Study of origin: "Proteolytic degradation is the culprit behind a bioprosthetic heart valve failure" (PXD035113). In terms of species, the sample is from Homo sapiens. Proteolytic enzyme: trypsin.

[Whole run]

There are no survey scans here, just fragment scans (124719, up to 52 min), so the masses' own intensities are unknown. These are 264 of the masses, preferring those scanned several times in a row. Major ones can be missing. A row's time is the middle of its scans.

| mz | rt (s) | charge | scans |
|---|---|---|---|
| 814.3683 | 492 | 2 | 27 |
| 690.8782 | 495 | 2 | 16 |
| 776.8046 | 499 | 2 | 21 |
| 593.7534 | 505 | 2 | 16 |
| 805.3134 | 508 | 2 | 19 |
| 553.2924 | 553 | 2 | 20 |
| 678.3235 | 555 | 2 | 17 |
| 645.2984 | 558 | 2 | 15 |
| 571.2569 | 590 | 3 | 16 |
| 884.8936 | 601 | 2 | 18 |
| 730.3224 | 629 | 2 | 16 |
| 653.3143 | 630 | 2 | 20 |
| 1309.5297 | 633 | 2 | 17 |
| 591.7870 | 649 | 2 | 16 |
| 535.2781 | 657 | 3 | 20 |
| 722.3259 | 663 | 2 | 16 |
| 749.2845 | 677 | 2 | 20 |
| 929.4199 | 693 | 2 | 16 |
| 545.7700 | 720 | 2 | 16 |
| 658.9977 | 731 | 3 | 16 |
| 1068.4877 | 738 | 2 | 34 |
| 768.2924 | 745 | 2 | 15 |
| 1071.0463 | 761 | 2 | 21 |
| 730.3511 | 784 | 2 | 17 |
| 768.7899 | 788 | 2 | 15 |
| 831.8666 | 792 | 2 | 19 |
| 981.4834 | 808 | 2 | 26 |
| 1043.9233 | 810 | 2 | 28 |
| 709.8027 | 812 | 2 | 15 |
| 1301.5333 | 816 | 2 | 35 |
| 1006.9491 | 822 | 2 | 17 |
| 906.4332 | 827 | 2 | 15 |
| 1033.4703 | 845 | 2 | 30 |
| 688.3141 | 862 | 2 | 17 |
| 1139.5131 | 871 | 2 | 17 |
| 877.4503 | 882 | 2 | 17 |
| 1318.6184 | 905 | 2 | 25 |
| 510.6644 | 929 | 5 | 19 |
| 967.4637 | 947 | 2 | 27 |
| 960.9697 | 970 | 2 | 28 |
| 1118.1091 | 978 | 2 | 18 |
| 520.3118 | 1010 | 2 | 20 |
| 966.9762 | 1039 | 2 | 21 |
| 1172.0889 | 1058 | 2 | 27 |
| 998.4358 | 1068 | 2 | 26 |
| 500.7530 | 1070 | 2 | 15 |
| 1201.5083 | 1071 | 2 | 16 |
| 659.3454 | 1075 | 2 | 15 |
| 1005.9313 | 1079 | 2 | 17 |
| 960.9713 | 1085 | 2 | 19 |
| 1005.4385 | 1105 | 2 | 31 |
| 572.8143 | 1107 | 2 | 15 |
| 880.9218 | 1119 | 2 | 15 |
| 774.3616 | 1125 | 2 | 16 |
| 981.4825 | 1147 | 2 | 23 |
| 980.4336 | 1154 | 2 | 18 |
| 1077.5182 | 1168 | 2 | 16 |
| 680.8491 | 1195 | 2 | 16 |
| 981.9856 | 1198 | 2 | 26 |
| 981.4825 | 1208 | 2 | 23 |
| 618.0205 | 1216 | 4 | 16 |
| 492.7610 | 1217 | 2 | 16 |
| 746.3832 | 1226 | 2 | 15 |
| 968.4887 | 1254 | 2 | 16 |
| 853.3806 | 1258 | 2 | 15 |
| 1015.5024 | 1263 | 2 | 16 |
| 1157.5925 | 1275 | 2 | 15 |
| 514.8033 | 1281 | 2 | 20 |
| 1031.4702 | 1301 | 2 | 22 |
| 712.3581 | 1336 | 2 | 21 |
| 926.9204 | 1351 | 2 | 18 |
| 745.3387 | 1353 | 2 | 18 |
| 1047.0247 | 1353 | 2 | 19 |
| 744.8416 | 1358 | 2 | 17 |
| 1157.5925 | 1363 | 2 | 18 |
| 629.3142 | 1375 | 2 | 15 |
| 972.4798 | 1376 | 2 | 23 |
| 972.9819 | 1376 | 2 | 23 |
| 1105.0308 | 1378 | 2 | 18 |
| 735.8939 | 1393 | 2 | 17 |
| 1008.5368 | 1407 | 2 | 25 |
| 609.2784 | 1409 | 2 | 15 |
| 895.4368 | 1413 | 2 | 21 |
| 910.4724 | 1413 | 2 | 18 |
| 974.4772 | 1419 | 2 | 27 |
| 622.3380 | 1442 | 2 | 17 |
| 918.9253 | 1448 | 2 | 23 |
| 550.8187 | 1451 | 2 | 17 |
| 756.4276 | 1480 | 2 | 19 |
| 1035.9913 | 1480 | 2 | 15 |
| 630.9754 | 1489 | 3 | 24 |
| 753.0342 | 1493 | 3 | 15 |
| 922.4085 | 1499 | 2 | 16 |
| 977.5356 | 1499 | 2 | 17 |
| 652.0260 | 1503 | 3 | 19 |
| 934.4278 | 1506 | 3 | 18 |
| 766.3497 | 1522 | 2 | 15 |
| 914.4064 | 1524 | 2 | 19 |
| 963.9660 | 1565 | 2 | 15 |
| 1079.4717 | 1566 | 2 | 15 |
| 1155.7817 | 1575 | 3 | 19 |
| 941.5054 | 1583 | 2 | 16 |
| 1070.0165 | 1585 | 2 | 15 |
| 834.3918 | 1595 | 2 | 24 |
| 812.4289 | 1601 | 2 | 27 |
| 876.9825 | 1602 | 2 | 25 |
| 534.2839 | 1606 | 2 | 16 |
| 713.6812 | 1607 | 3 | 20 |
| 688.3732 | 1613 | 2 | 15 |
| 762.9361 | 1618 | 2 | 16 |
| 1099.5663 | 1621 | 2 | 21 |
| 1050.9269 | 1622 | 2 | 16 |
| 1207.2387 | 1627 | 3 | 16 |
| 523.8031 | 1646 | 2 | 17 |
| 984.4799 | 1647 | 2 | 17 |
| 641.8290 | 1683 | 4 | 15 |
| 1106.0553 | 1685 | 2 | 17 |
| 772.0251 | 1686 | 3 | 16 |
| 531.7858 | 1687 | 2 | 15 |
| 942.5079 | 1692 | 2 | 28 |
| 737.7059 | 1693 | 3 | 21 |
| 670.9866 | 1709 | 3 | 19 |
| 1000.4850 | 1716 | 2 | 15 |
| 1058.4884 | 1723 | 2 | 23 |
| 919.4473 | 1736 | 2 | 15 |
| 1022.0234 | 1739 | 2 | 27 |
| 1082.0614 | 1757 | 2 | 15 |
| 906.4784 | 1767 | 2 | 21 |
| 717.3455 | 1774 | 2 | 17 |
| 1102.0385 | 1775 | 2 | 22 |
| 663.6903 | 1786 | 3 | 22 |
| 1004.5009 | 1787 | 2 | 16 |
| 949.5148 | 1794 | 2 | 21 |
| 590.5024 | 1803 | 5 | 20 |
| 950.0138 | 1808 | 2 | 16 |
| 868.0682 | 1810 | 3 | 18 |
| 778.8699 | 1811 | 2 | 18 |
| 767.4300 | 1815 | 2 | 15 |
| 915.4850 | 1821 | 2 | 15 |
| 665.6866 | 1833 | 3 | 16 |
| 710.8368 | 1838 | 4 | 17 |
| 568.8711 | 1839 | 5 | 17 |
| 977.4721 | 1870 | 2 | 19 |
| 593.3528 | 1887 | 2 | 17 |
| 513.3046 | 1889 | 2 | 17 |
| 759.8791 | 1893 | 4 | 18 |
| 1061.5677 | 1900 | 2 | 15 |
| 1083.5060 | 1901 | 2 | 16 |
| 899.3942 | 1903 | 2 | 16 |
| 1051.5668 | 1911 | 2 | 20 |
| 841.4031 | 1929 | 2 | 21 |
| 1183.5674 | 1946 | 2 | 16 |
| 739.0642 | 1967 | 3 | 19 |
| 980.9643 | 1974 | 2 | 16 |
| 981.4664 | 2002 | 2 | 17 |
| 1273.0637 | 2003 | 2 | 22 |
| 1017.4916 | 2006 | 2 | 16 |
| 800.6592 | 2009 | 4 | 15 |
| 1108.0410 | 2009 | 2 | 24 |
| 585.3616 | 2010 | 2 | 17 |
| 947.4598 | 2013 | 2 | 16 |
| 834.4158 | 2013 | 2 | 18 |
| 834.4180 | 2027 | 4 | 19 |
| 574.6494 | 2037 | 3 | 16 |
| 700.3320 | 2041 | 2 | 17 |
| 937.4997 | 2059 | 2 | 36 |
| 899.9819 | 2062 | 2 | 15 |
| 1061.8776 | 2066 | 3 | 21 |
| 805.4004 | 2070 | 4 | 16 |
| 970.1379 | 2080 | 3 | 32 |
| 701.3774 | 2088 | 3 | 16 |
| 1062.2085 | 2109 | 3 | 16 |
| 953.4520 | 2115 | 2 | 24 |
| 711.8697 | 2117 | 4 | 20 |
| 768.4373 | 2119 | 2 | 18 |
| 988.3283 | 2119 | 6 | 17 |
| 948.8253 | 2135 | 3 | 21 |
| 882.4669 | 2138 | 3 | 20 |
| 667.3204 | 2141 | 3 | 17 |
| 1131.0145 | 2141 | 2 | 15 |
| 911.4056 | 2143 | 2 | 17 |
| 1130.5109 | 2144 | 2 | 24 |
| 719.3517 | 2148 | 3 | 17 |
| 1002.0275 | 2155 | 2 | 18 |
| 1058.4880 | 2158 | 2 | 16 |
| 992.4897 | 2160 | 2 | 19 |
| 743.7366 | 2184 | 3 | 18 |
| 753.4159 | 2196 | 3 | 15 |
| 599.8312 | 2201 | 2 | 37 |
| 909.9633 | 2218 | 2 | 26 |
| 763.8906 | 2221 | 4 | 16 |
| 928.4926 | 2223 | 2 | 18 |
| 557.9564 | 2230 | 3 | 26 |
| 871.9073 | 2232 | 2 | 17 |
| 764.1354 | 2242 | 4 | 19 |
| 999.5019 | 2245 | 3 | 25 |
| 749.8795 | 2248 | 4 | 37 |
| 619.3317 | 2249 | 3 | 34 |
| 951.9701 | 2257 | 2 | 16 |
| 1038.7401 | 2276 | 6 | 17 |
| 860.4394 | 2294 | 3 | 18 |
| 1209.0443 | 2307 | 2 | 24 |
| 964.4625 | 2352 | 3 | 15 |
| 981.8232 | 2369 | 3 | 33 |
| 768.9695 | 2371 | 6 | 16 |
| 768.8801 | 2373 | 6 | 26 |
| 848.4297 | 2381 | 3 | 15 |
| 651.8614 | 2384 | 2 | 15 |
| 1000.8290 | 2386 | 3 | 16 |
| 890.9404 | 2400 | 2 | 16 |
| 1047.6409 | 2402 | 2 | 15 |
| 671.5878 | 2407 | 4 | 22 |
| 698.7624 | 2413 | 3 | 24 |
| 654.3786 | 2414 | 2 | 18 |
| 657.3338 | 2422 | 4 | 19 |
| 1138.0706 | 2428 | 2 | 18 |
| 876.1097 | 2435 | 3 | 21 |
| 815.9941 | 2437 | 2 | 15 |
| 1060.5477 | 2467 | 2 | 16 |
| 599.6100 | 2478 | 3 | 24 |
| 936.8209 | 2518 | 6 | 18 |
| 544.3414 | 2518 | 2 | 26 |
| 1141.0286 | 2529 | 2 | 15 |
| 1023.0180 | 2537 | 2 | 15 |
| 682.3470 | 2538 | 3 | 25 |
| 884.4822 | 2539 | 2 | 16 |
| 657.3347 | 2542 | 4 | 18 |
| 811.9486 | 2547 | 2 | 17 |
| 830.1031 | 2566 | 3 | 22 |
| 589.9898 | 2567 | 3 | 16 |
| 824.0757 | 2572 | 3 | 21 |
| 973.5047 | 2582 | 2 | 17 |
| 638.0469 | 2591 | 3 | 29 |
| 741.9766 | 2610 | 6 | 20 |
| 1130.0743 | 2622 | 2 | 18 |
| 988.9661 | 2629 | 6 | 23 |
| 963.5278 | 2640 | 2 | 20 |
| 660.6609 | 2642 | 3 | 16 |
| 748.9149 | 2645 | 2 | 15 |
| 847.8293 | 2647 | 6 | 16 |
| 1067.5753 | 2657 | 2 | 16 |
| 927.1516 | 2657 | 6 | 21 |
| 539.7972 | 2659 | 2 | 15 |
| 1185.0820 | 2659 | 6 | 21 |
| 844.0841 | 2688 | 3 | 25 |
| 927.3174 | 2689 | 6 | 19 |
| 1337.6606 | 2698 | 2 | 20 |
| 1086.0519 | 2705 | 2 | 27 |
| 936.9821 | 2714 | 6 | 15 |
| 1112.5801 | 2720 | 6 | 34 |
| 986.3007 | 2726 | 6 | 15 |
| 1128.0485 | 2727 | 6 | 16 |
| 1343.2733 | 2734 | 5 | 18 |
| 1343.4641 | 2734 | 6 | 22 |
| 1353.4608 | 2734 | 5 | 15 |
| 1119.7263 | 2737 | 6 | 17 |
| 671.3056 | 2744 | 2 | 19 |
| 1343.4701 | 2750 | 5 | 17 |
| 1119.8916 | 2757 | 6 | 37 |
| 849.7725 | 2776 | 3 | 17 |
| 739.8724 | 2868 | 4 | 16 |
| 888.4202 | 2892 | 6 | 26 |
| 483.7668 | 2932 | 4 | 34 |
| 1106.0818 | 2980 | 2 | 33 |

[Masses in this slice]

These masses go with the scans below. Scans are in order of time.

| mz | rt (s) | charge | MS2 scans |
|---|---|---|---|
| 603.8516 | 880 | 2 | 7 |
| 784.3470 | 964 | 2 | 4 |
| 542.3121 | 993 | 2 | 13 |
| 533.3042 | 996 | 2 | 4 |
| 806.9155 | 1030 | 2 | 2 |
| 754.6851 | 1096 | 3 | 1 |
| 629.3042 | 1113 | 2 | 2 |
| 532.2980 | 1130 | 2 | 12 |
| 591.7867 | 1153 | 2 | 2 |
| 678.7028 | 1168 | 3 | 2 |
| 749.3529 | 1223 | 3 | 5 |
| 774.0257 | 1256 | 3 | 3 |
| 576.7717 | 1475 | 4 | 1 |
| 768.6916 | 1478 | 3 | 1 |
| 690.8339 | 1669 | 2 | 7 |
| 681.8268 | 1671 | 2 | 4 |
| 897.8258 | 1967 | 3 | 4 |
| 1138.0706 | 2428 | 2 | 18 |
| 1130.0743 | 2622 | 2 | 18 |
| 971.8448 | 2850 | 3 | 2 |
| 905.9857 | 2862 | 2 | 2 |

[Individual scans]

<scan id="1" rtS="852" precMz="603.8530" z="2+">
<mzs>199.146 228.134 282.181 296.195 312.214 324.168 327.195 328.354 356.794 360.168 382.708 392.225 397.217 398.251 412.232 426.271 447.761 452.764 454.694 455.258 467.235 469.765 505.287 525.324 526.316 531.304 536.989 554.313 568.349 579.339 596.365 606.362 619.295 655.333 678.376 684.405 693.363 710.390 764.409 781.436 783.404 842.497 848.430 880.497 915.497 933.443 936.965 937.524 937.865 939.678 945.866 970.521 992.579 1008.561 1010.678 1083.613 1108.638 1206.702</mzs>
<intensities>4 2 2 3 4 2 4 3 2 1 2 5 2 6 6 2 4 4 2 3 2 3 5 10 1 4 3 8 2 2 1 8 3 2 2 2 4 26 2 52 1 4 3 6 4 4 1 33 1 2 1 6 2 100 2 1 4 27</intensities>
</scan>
Best hit: VVAGVANALAH[Carbamidomethyl]K, probability 0.70
Assignments: 199.146 [b2+], 228.134 [internal-VAG], 324.168 [y2-NH3+], 382.708 [y7-NH3++], 412.232 [y3+], 426.271 [b5+], 525.324 [y4+], 554.313 [y11++], 693.363 [y6-NH3+], 710.390 [y6+], 764.409 [y7-NH3+], 781.436 [y7+], 880.497 [y8+], 937.524 [y9+], 1008.561 [y10+], 1206.702 [precursor+]

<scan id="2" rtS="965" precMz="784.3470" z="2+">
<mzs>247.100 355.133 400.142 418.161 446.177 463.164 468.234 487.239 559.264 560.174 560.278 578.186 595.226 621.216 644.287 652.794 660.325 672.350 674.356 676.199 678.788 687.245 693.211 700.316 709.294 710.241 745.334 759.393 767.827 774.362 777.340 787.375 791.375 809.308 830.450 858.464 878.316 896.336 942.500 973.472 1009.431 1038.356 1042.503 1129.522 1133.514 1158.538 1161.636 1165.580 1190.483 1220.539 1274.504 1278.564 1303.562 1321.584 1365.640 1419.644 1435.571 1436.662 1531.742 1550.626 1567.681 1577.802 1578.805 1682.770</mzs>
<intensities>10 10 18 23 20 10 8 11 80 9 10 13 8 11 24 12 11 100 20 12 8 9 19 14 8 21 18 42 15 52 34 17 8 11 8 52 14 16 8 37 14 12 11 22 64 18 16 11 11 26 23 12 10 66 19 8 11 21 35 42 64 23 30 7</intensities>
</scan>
Best hit: C[Carbamidomethyl]REILSVDC[Carbamidomethyl]STNN, probability 0.99
Assignments: 247.100 [y2+], 418.161 [y4-NH3+], 446.177 [b3+], 487.239 [b8++], 559.264 [b4+], 578.186 [y5-NH3+], 652.794 [b11-NH3++], 672.350 [b5+], 693.211 [y6-NH3+], 710.241 [y6+], 759.393 [b6+], 809.308 [y7+], 830.450 [a7+], 858.464 [b7+], 878.316 [y8-H2O+], 896.336 [y8+], 973.472 [b8+], 1009.431 [y9+], 1133.514 [b9+], 1220.539 [b10+], 1303.562 [b11-H2O+], 1321.584 [b11+], 1567.681 [precursor+]

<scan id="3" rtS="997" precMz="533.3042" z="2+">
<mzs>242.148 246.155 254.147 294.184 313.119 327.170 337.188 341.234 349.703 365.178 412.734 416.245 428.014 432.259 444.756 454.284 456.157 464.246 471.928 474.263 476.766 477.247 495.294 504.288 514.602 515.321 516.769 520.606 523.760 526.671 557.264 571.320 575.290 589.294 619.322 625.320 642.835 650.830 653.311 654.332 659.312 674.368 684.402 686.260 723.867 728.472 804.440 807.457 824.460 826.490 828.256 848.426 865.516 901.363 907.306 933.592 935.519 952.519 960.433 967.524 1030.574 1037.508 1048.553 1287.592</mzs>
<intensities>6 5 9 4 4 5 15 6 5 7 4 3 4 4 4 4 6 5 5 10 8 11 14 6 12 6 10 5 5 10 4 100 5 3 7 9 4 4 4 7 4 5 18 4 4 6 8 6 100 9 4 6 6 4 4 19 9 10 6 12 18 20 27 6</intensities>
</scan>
Best hit: LQGT[Dehydrated]LPVEAR, probability 0.85
Assignments: 242.148 [b2+], 246.155 [y2+], 254.147 [internal-GT[Dehydrated]L], 365.178 [b4-NH3+], 412.734 [y8++], 474.263 [y4+], 476.766 [y9++], 495.294 [b5+], 571.320 [y5+], 684.402 [y6+], 824.460 [y8+], 952.519 [y9+]

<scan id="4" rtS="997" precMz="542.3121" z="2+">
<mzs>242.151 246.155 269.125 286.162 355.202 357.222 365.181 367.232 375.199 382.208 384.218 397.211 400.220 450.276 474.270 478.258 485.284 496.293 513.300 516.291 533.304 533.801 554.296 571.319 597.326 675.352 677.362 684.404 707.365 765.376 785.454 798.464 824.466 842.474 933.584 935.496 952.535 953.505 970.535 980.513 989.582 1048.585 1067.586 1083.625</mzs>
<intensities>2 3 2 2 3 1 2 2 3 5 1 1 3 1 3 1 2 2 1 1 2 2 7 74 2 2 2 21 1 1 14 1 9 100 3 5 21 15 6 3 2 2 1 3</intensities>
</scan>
Compared with scan 3, the neutral mass is about 18.02 Da heavier. The peaks in common include that scan's b2+, y2+, y4+, y5+ and y6+. Moved by the same mass: scan 3's b5+ to 513.300, y8+ to 842.474, y9+ to 970.535.
Best hit: LQGTLPVEAR, probability 0.99
Assignments: 242.151 [b2+], 246.155 [y2+], 286.162 [y5++], 375.199 [y3+], 382.208 [b4-H2O+], 384.218 [y7-H2O++], 397.211 [internal-PVEA], 400.220 [b4+], 474.270 [y4+], 513.300 [b5+], 533.304 [precursor-H2O++], 533.801 [precursor-NH3++], 554.296 [y5-NH3+], 571.319 [y5+], 684.404 [y6+], 785.454 [y7+], 824.466 [y8-H2O+], 842.474 [y8+], 952.535 [y9-H2O+], 953.505 [y9-NH3+], 970.535 [y9+]

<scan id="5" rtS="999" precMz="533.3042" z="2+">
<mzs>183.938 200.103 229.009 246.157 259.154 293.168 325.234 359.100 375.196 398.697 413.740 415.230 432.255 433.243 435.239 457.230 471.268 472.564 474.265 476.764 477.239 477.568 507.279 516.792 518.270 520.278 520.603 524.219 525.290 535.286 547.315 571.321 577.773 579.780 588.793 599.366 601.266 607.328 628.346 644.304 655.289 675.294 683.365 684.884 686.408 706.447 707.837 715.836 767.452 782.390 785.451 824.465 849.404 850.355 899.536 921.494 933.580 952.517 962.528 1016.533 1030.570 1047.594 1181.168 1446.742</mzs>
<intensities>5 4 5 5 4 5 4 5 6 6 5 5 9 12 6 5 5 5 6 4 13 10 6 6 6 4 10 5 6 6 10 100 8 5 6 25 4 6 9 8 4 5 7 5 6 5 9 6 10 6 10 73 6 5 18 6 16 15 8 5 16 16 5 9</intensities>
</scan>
Same precursor as scan 3 and at about the same time. Shared peaks include that scan's y2+, y4+, y5+, y8+, y9+ and y9++.
Best hit: LQGT[Dehydrated]LPVEAR, probability 0.80
Assignments: 246.157 [y2+], 375.196 [y3+], 474.265 [y4+], 476.764 [y9++], 571.321 [y5+], 767.452 [y7+], 824.465 [y8+], 952.517 [y9+]

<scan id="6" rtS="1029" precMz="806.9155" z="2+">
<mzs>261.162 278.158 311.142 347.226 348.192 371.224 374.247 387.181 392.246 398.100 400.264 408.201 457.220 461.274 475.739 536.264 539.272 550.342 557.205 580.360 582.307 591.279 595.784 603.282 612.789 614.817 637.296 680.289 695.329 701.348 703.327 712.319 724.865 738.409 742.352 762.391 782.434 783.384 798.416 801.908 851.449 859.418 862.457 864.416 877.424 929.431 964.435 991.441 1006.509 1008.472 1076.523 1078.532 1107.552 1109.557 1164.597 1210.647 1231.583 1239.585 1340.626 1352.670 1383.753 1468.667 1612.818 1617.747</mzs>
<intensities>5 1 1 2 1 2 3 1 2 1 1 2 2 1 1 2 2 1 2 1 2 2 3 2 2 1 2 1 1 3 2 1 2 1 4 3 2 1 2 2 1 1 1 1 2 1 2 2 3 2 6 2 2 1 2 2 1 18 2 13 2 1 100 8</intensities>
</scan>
Best hit: FLIYAQDKETQEK, probability 0.90
Assignments: 261.162 [b2+], 348.192 [internal-IYA], 374.247 [b3+], 387.181 [y3-NH3+], 461.274 [internal-LIYA], 724.865 [b12-H2O++], 762.391 [y6+], 798.416 [precursor-NH3++], 859.418 [y7-H2O+], 877.424 [y7+], 1076.523 [y9+], 1239.585 [y10+], 1352.670 [y11+], 1612.818 [precursor+]

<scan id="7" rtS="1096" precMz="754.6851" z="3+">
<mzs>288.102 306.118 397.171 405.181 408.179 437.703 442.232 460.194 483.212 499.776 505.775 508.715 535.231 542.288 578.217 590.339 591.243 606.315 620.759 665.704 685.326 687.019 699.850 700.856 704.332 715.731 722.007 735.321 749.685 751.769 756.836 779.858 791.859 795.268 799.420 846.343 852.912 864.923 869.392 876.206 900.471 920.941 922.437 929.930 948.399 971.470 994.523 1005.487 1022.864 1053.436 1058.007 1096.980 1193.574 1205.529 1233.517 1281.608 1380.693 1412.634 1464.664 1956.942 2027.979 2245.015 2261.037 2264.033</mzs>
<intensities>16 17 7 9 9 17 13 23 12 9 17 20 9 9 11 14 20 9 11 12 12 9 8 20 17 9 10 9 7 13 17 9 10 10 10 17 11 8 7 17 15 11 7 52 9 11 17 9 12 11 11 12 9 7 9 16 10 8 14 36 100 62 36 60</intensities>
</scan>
Best hit: M[Oxidation]SAVEGIC[Carbamidomethyl]TSESPVIDHQGTK, probability 0.99
Assignments: 288.102 [b3-H2O+], 405.181 [b4+], 591.243 [b6+], 685.326 [y6+], 699.850 [y13++], 704.332 [b7+], 779.858 [y14++], 846.343 [b8-H2O+], 864.923 [y16++], 920.941 [y17-NH3++], 994.523 [y9+], 1005.487 [y19-H2O++], 1058.007 [y20++], 1193.574 [y11-NH3+], 1380.693 [y13-H2O+], 1956.942 [y18+], 2027.979 [y19+]

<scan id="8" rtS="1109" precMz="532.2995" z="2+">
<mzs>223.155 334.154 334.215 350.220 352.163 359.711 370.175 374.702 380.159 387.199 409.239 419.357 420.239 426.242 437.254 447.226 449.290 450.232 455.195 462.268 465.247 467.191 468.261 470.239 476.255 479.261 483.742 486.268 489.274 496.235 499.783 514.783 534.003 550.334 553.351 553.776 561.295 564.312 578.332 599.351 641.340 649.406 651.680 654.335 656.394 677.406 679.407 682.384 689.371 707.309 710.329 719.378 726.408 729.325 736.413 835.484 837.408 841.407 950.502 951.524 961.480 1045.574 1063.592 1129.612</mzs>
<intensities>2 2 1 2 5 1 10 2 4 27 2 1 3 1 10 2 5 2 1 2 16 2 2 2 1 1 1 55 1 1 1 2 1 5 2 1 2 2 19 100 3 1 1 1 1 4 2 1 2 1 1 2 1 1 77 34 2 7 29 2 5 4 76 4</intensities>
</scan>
Best hit: IDVHLVPDR, probability 0.99
Assignments: 350.220 [internal-VHL], 352.163 [internal-DVH], 370.175 [y3-NH3+], 387.199 [y3+], 409.239 [y7-H2O++], 437.254 [a4+], 449.290 [internal-VHLV], 465.247 [b4+], 468.261 [y4-H2O+], 486.268 [y4+], 550.334 [a5+], 578.332 [b5+], 599.351 [y5+], 649.406 [a6+], 677.406 [b6+], 719.378 [y6-NH3+], 736.413 [y6+], 835.484 [y7+], 950.502 [y8+], 1063.592 [precursor+]

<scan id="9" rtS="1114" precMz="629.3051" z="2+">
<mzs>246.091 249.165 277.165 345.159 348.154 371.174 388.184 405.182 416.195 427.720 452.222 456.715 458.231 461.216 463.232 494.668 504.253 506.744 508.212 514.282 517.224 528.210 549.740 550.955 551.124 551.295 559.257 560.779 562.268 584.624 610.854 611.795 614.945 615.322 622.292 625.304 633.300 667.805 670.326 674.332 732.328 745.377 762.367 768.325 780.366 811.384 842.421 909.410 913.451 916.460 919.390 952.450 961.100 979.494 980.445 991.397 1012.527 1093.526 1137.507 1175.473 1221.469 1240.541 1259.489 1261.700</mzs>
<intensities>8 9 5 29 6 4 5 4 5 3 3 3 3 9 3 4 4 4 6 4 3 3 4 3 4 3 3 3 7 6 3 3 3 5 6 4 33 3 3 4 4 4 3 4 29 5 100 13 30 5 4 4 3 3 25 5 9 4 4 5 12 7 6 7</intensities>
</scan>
Best hit: MNVAPAC[Carbamidomethyl]LPER, probability 0.99
Assignments: 246.091 [b2+], 345.159 [b3+], 371.174 [internal-C[Carbamidomethyl]LP], 416.195 [b4+], 674.332 [y5+], 745.377 [y6+], 842.421 [y7+], 913.451 [y8+], 1012.527 [y9+]
Likely co-fragmented peptide: YLAEFATGNDR/2 at m/z 628.80, with 633.300 [y6+], 780.366 [y7+], 909.410 [y8+], 980.445 [y9+], 1093.526 [y10+]

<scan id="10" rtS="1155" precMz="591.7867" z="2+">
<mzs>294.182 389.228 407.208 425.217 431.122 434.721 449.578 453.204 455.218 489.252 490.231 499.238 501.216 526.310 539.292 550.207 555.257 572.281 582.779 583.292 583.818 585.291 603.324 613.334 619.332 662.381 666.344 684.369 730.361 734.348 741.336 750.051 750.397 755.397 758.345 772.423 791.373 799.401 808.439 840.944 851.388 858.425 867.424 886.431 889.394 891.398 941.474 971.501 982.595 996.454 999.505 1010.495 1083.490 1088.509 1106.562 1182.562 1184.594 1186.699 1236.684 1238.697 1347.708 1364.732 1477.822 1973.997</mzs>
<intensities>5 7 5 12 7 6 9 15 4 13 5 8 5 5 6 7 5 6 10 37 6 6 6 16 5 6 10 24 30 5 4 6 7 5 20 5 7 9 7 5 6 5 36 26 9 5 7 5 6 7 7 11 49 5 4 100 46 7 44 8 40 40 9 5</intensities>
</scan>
Best hit: VSEHFSAMFK, probability 0.99
Assignments: 294.182 [y2+], 407.208 [y3-H2O+], 425.217 [y3+], 453.204 [b4+], 582.779 [precursor-H2O++], 583.292 [y5+], 730.361 [y6+], 758.345 [b7+], 867.424 [y7+], 889.394 [b8+], 996.454 [y8+], 1083.490 [y9+], 1182.562 [precursor+]

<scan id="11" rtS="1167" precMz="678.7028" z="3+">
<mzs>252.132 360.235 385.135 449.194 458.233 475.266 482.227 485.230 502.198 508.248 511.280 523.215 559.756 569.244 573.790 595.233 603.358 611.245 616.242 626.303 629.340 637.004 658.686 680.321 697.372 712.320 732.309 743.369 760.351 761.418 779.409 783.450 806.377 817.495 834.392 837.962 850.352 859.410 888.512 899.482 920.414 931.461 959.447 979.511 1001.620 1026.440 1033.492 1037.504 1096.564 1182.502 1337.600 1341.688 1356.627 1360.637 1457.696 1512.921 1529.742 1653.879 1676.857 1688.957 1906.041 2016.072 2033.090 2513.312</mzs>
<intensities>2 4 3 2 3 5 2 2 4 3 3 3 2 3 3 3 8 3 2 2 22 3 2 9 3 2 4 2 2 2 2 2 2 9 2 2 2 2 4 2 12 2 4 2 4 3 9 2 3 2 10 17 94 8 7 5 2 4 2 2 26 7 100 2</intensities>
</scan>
Best hit: AGPHC[Carbamidomethyl]PTAQLIATLKN[Deamidated]GRK, probability 0.98
Assignments: 360.235 [y3+], 458.233 [y4-NH3+], 475.266 [y4+], 508.248 [b10-H2O++], 523.215 [b5+], 573.790 [b11++], 603.358 [y5+], 817.495 [y7+], 888.512 [y8+], 920.414 [b9+], 1001.620 [y9+], 1033.492 [b10+], 1653.879 [y15-H2O+], 1906.041 [y17+]

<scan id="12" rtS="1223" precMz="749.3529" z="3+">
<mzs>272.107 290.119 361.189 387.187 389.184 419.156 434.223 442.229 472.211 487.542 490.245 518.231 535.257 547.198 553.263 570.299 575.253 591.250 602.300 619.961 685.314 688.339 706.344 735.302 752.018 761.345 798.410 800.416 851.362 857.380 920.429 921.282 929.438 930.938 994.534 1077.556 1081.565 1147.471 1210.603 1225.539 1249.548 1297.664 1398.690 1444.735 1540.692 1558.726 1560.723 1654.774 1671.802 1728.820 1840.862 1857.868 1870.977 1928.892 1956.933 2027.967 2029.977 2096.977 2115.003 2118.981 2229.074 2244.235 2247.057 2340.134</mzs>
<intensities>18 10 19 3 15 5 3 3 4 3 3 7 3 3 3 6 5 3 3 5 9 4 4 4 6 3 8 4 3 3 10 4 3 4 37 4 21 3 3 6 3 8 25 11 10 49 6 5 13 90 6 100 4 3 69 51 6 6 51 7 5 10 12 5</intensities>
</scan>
Compared with scan 7, this peptide measures about 16.00 Da lighter. The peaks in common include scan 7's y9+, y18+ and y19+. Moved by the same mass: that scan's b4+ to 389.184, b6+ to 575.253, b7+ to 688.339.
Best hit: MSAVEGIC[Carbamidomethyl]TSESPVIDHQGTK, probability 0.99
Assignments: 272.107 [b3-H2O+], 290.119 [b3+], 361.189 [a4+], 387.187 [internal-SAVE], 389.184 [b4+], 518.231 [b5+], 570.299 [y5+], 575.253 [b6+], 688.339 [b7+], 798.410 [y7+], 920.429 [y17-H2O++], 929.438 [y17++], 994.534 [y9+], 1081.565 [y10+], 1147.471 [b11-H2O+], 1210.603 [y11+], 1398.690 [y13+], 1540.692 [y14-H2O+], 1558.726 [y14+], 1654.774 [y15-NH3+], 1671.802 [y15+], 1728.820 [y16+], 1840.862 [y17-NH3+], 1857.868 [y17+], 1956.933 [y18+], 2027.967 [y19+], 2096.977 [y20-H2O+], 2115.003 [y20+]

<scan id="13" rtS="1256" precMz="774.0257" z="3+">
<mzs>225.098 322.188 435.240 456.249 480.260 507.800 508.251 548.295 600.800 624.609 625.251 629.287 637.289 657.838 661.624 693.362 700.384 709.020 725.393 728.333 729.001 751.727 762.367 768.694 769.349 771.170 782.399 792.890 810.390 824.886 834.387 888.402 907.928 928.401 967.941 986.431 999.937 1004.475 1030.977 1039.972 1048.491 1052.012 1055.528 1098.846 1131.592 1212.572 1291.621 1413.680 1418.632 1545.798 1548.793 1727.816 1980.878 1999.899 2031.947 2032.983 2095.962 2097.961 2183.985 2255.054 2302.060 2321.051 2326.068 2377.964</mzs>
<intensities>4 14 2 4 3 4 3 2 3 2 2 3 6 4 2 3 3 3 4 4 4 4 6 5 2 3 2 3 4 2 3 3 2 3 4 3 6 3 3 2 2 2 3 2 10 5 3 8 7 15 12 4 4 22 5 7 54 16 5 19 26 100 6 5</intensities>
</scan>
Best hit: HSPIC[Carbamidomethyl]HTTM[Oxidation]AFLRDEADFR, probability 0.90
Assignments: 225.098 [b2+], 322.188 [y2+], 435.240 [b4+], 508.251 [y4+], 637.289 [y5+], 728.333 [y18+++], 999.937 [b17++], 1004.475 [y8-NH3+], 1039.972 [y17-NH3++], 1048.491 [y17++], 1980.878 [b17-H2O+], 2095.962 [y17+]

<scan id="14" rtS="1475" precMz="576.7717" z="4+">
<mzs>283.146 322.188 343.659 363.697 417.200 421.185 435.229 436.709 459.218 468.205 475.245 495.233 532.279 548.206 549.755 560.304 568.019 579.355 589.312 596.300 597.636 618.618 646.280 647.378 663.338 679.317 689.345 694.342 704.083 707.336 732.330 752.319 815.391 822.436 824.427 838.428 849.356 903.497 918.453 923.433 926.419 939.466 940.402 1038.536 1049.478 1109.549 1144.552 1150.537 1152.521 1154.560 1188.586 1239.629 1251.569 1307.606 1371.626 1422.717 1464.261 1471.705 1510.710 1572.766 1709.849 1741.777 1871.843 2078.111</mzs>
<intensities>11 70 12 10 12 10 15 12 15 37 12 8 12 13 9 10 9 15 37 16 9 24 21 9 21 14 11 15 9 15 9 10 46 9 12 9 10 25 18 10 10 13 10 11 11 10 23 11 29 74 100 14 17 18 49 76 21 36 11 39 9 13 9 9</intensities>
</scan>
Best hit: HSPIC[Carbamidomethyl]HTTMAFLRDEADFR, probability 0.90
Assignments: 322.188 [y2+], 435.229 [b4+], 732.330 [b6+], 752.319 [y6+], 926.419 [y15-H2O++], 1239.629 [y10+], 1471.705 [y12+], 1572.766 [y13+]

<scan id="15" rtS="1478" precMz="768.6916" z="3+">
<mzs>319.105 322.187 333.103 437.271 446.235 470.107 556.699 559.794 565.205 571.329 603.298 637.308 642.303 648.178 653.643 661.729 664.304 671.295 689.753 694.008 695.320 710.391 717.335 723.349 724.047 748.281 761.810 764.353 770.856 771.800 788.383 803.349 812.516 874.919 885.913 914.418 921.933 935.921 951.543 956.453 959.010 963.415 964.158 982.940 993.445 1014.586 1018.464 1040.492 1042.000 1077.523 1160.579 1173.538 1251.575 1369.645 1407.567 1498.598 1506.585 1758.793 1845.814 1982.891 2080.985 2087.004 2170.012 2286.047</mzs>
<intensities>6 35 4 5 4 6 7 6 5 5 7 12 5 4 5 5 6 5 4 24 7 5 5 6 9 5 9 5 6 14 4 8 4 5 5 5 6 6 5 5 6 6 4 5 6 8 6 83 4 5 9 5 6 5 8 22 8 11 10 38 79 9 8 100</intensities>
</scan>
Best hit: HSPIC[Carbamidomethyl]HTTMAFLRDEADFR, probability 0.60
Assignments: 322.187 [y2+], 982.940 [b17-H2O++], 1040.492 [y17++], 1982.891 [b17+]

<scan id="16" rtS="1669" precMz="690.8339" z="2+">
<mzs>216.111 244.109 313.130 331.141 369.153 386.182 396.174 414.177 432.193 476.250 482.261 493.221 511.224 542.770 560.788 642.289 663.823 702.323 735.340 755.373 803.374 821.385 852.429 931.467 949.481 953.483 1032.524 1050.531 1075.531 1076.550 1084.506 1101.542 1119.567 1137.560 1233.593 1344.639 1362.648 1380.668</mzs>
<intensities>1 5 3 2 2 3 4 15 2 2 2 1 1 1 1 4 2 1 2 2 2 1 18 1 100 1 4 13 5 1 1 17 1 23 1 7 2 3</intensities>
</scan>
Best hit: GWSTPPIC[Carbamidomethyl]SFTK, probability 0.99
Assignments: 216.111 [a2+], 244.109 [b2+], 313.130 [b3-H2O+], 331.141 [b3+], 414.177 [b4-H2O+], 432.193 [b4+], 482.261 [y4+], 511.224 [b5-H2O+], 642.289 [y5+], 755.373 [y6+], 852.429 [y7+], 931.467 [y8-H2O+], 949.481 [y8+], 1032.524 [y9-H2O+], 1050.531 [y9+], 1137.560 [y10+], 1380.668 [precursor+]

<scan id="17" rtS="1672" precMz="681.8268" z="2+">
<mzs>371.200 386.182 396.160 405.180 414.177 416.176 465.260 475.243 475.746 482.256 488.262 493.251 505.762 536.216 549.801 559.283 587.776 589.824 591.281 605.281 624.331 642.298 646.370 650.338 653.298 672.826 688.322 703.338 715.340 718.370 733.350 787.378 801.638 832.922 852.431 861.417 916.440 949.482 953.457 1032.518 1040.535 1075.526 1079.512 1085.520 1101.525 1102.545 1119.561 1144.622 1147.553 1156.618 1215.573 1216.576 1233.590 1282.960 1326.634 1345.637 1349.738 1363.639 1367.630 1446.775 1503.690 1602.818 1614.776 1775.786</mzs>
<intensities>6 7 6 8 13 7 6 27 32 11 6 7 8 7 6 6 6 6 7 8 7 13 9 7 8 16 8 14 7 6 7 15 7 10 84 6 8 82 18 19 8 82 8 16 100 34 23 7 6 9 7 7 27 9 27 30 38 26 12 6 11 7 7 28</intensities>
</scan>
Relative to scan 16, the neutral mass is about 18.01 Da lighter. Recurring here: scan 16's y4+, y5+, y7+ and y8+. Moved by the same mass: scan 16's b4+ to 414.177, y9+ to 1032.518, y10+ to 1119.561.
Best hit: GWST[Dehydrated]PPIC[Carbamidomethyl]SFTK, probability 0.85
Assignments: 386.182 [a4+], 396.160 [b4-H2O+], 414.177 [b4+], 475.243 [y8++], 475.746 [y8++ isotope], 482.256 [y4+], 642.298 [y5+], 672.826 [precursor-H2O++], 852.431 [y7+], 949.482 [y8+], 1032.518 [y9+], 1101.525 [y10-H2O+], 1119.561 [y10+]

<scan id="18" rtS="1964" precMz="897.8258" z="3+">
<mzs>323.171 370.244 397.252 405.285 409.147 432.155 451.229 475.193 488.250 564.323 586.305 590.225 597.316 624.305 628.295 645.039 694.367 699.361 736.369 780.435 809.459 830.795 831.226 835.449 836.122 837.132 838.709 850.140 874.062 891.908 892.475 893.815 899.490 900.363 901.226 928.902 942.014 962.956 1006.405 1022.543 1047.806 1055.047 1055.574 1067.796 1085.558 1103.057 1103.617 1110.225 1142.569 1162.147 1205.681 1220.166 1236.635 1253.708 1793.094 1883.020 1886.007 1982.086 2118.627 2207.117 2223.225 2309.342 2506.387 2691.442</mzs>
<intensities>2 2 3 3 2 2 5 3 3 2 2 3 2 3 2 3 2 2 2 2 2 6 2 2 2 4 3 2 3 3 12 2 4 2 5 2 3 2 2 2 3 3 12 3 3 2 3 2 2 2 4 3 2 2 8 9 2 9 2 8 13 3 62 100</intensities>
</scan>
Best hit: GQPSVLQVVNLPIVERPVC[Carbamidomethyl]KDSTR, probability 0.90
Assignments: 451.229 [b5-H2O+], 564.323 [b6-H2O+], 624.305 [y10++], 809.459 [b8+], 835.449 [y14++], 892.475 [y15++], 942.014 [y16++], 1055.574 [y18++], 1103.617 [y19-NH3++], 1253.708 [y22++], 1883.020 [y16+], 1982.086 [y17+], 2223.225 [y19+], 2506.387 [y22+]

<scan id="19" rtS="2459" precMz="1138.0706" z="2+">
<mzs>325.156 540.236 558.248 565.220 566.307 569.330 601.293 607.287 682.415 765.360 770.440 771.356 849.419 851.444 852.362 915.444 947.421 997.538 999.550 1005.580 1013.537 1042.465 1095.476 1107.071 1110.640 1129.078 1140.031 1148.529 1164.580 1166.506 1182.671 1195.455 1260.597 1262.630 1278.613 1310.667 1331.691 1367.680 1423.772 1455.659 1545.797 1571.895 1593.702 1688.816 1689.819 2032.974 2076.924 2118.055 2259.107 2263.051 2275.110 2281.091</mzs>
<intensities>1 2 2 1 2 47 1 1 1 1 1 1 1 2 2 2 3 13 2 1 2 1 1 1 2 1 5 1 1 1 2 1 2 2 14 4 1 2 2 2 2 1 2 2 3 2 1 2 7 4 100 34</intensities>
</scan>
Best hit: GTEAAGAM[Oxidation]FLEAIPMSIPPEVK, probability 0.90
Assignments: 540.236 [b7-H2O+], 558.248 [b7+], 569.330 [y5+], 682.415 [y6+], 852.362 [b9+], 947.421 [b10-H2O+], 997.538 [y9+], 1110.640 [y10+], 1129.078 [precursor-H2O++], 1260.597 [b13-H2O+], 1278.613 [b13+], 1423.772 [y13+], 1593.702 [b16+], 1688.816 [b17-H2O+], 1689.819 [b17-H2O+ isotope]

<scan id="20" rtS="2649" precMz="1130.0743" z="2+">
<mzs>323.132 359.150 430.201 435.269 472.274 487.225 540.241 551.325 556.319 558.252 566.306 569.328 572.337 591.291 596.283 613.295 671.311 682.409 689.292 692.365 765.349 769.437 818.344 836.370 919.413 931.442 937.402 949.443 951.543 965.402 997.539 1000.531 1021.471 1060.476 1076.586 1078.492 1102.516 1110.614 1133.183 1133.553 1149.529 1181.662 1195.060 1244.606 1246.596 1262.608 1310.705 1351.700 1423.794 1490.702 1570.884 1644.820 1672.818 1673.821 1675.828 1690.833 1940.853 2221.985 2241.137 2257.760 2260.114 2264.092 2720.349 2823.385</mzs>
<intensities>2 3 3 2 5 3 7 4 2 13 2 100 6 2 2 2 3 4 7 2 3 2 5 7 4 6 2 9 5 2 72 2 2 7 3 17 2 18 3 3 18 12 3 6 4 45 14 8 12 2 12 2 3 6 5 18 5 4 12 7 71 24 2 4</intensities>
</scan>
Against scan 19, the neutral mass is about 15.99 Da lighter. Shared peaks include that scan's b7+, y5+, y6+, y9+ and y13+. Moved by the same mass: that scan's b9+ to 836.370, b13+ to 1262.608.
Best hit: GTEAAGAMFLEAIPMSIPPEVK, probability 0.99
Assignments: 359.150 [b4+], 430.201 [b5+], 472.274 [y4+], 540.241 [b7-H2O+], 551.325 [y5-H2O+], 558.252 [b7+], 569.328 [y5+], 682.409 [y6+], 689.292 [b8+], 769.437 [y7+], 818.344 [b9-H2O+], 836.370 [b9+], 931.442 [b10-H2O+], 949.443 [b10+], 997.539 [y9+], 1060.476 [b11-H2O+], 1078.492 [b11+], 1110.614 [y10+], 1149.529 [b12+], 1181.662 [y11+], 1244.606 [b13-H2O+], 1262.608 [b13+], 1310.705 [y12+], 1423.794 [y13+], 1490.702 [b15+], 1570.884 [y14+], 1672.818 [b17-H2O+], 1690.833 [b17+]

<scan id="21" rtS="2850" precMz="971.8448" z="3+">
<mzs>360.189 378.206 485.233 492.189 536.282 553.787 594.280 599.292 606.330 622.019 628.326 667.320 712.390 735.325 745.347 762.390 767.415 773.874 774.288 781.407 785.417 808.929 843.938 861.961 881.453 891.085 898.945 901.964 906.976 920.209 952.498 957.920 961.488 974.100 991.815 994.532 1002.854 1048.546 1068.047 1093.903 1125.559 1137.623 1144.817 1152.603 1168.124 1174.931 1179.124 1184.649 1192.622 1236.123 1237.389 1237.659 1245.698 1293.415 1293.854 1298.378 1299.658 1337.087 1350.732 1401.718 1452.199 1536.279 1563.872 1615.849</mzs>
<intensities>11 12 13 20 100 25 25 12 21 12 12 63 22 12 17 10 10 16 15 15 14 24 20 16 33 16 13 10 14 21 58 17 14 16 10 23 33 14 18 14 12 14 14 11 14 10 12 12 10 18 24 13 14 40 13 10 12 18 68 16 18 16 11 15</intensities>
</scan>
Best hit: DTTILHLSENLLYTFSLATLMPYTR, probability 0.90
Assignments: 536.282 [y4+], 553.787 [b10-H2O++], 667.320 [y5+], 762.390 [y6-H2O+], 773.874 [y13-NH3++], 881.453 [y7+], 952.498 [y8+], 1048.546 [y9-NH3+], 1152.603 [y10+], 1237.659 [b11+], 1299.658 [y11+], 1350.732 [b12+]

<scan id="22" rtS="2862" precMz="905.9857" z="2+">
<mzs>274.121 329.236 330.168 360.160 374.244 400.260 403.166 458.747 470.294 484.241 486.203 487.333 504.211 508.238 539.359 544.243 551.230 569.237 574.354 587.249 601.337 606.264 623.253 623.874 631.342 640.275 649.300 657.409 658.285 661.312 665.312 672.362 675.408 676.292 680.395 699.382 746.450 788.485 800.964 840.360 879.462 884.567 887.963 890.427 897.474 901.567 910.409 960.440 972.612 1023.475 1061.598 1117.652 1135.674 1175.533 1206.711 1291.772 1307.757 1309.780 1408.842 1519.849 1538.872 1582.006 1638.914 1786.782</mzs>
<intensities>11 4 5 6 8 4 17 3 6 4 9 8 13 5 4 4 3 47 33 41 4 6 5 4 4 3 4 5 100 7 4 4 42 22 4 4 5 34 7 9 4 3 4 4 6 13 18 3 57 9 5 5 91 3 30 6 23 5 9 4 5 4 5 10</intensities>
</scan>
Best hit: [Carbamyl]-MVETTAYALLTSLNLK, probability 0.90
Assignments: 274.121 [b2+], 330.168 [internal-VET], 374.244 [y3+], 403.166 [b3+], 470.294 [y4-NH3+], 486.203 [b4-H2O+], 487.333 [y4+], 504.211 [b4+], 574.354 [y5+], 587.249 [b5-H2O+], 658.285 [b6-H2O+], 675.408 [y6+], 676.292 [b6+], 788.485 [y7+], 897.474 [precursor-NH3++], 901.567 [y8+], 910.409 [b8+], 972.612 [y9+], 1023.475 [b9+], 1117.652 [y10-H2O+], 1135.674 [y10+], 1206.711 [y11+], 1307.757 [y12+], 1519.849 [y14-H2O+]

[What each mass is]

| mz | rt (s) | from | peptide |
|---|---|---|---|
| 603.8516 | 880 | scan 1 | VVAGVANALAH[Carbamidomethyl]K (uncertain) |
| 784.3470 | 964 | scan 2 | C[Carbamidomethyl]REILSVDC[Carbamidomethyl]STNN |
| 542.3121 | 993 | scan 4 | LQGTLPVEAR |
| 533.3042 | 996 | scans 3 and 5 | LQGT[Dehydrated]LPVEAR |
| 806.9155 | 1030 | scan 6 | FLIYAQDKETQEK |
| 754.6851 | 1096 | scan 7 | M[Oxidation]SAVEGIC[Carbamidomethyl]TSESPVIDHQGTK |
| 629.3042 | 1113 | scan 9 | MNVAPAC[Carbamidomethyl]LPER |
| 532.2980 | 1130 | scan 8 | IDVHLVPDR |
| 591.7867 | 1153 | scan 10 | VSEHFSAMFK |
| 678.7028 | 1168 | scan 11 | AGPHC[Carbamidomethyl]PTAQLIATLKN[Deamidated]GRK |
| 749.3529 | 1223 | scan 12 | MSAVEGIC[Carbamidomethyl]TSESPVIDHQGTK |
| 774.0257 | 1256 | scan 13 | HSPIC[Carbamidomethyl]HTTM[Oxidation]AFLRDEADFR |
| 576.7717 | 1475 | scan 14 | HSPIC[Carbamidomethyl]HTTMAFLRDEADFR |
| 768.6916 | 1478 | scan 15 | HSPIC[Carbamidomethyl]HTTMAFLRDEADFR (uncertain) |
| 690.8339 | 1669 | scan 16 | GWSTPPIC[Carbamidomethyl]SFTK |
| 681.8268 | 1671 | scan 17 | GWST[Dehydrated]PPIC[Carbamidomethyl]SFTK |
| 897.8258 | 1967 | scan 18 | GQPSVLQVVNLPIVERPVC[Carbamidomethyl]KDSTR |
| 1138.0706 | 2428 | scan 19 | GTEAAGAM[Oxidation]FLEAIPMSIPPEVK |
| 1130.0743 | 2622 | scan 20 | GTEAAGAMFLEAIPMSIPPEVK |
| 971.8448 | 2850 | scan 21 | DTTILHLSENLLYTFSLATLMPYTR |
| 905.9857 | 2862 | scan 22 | [Carbamyl]-MVETTAYALLTSLNLK |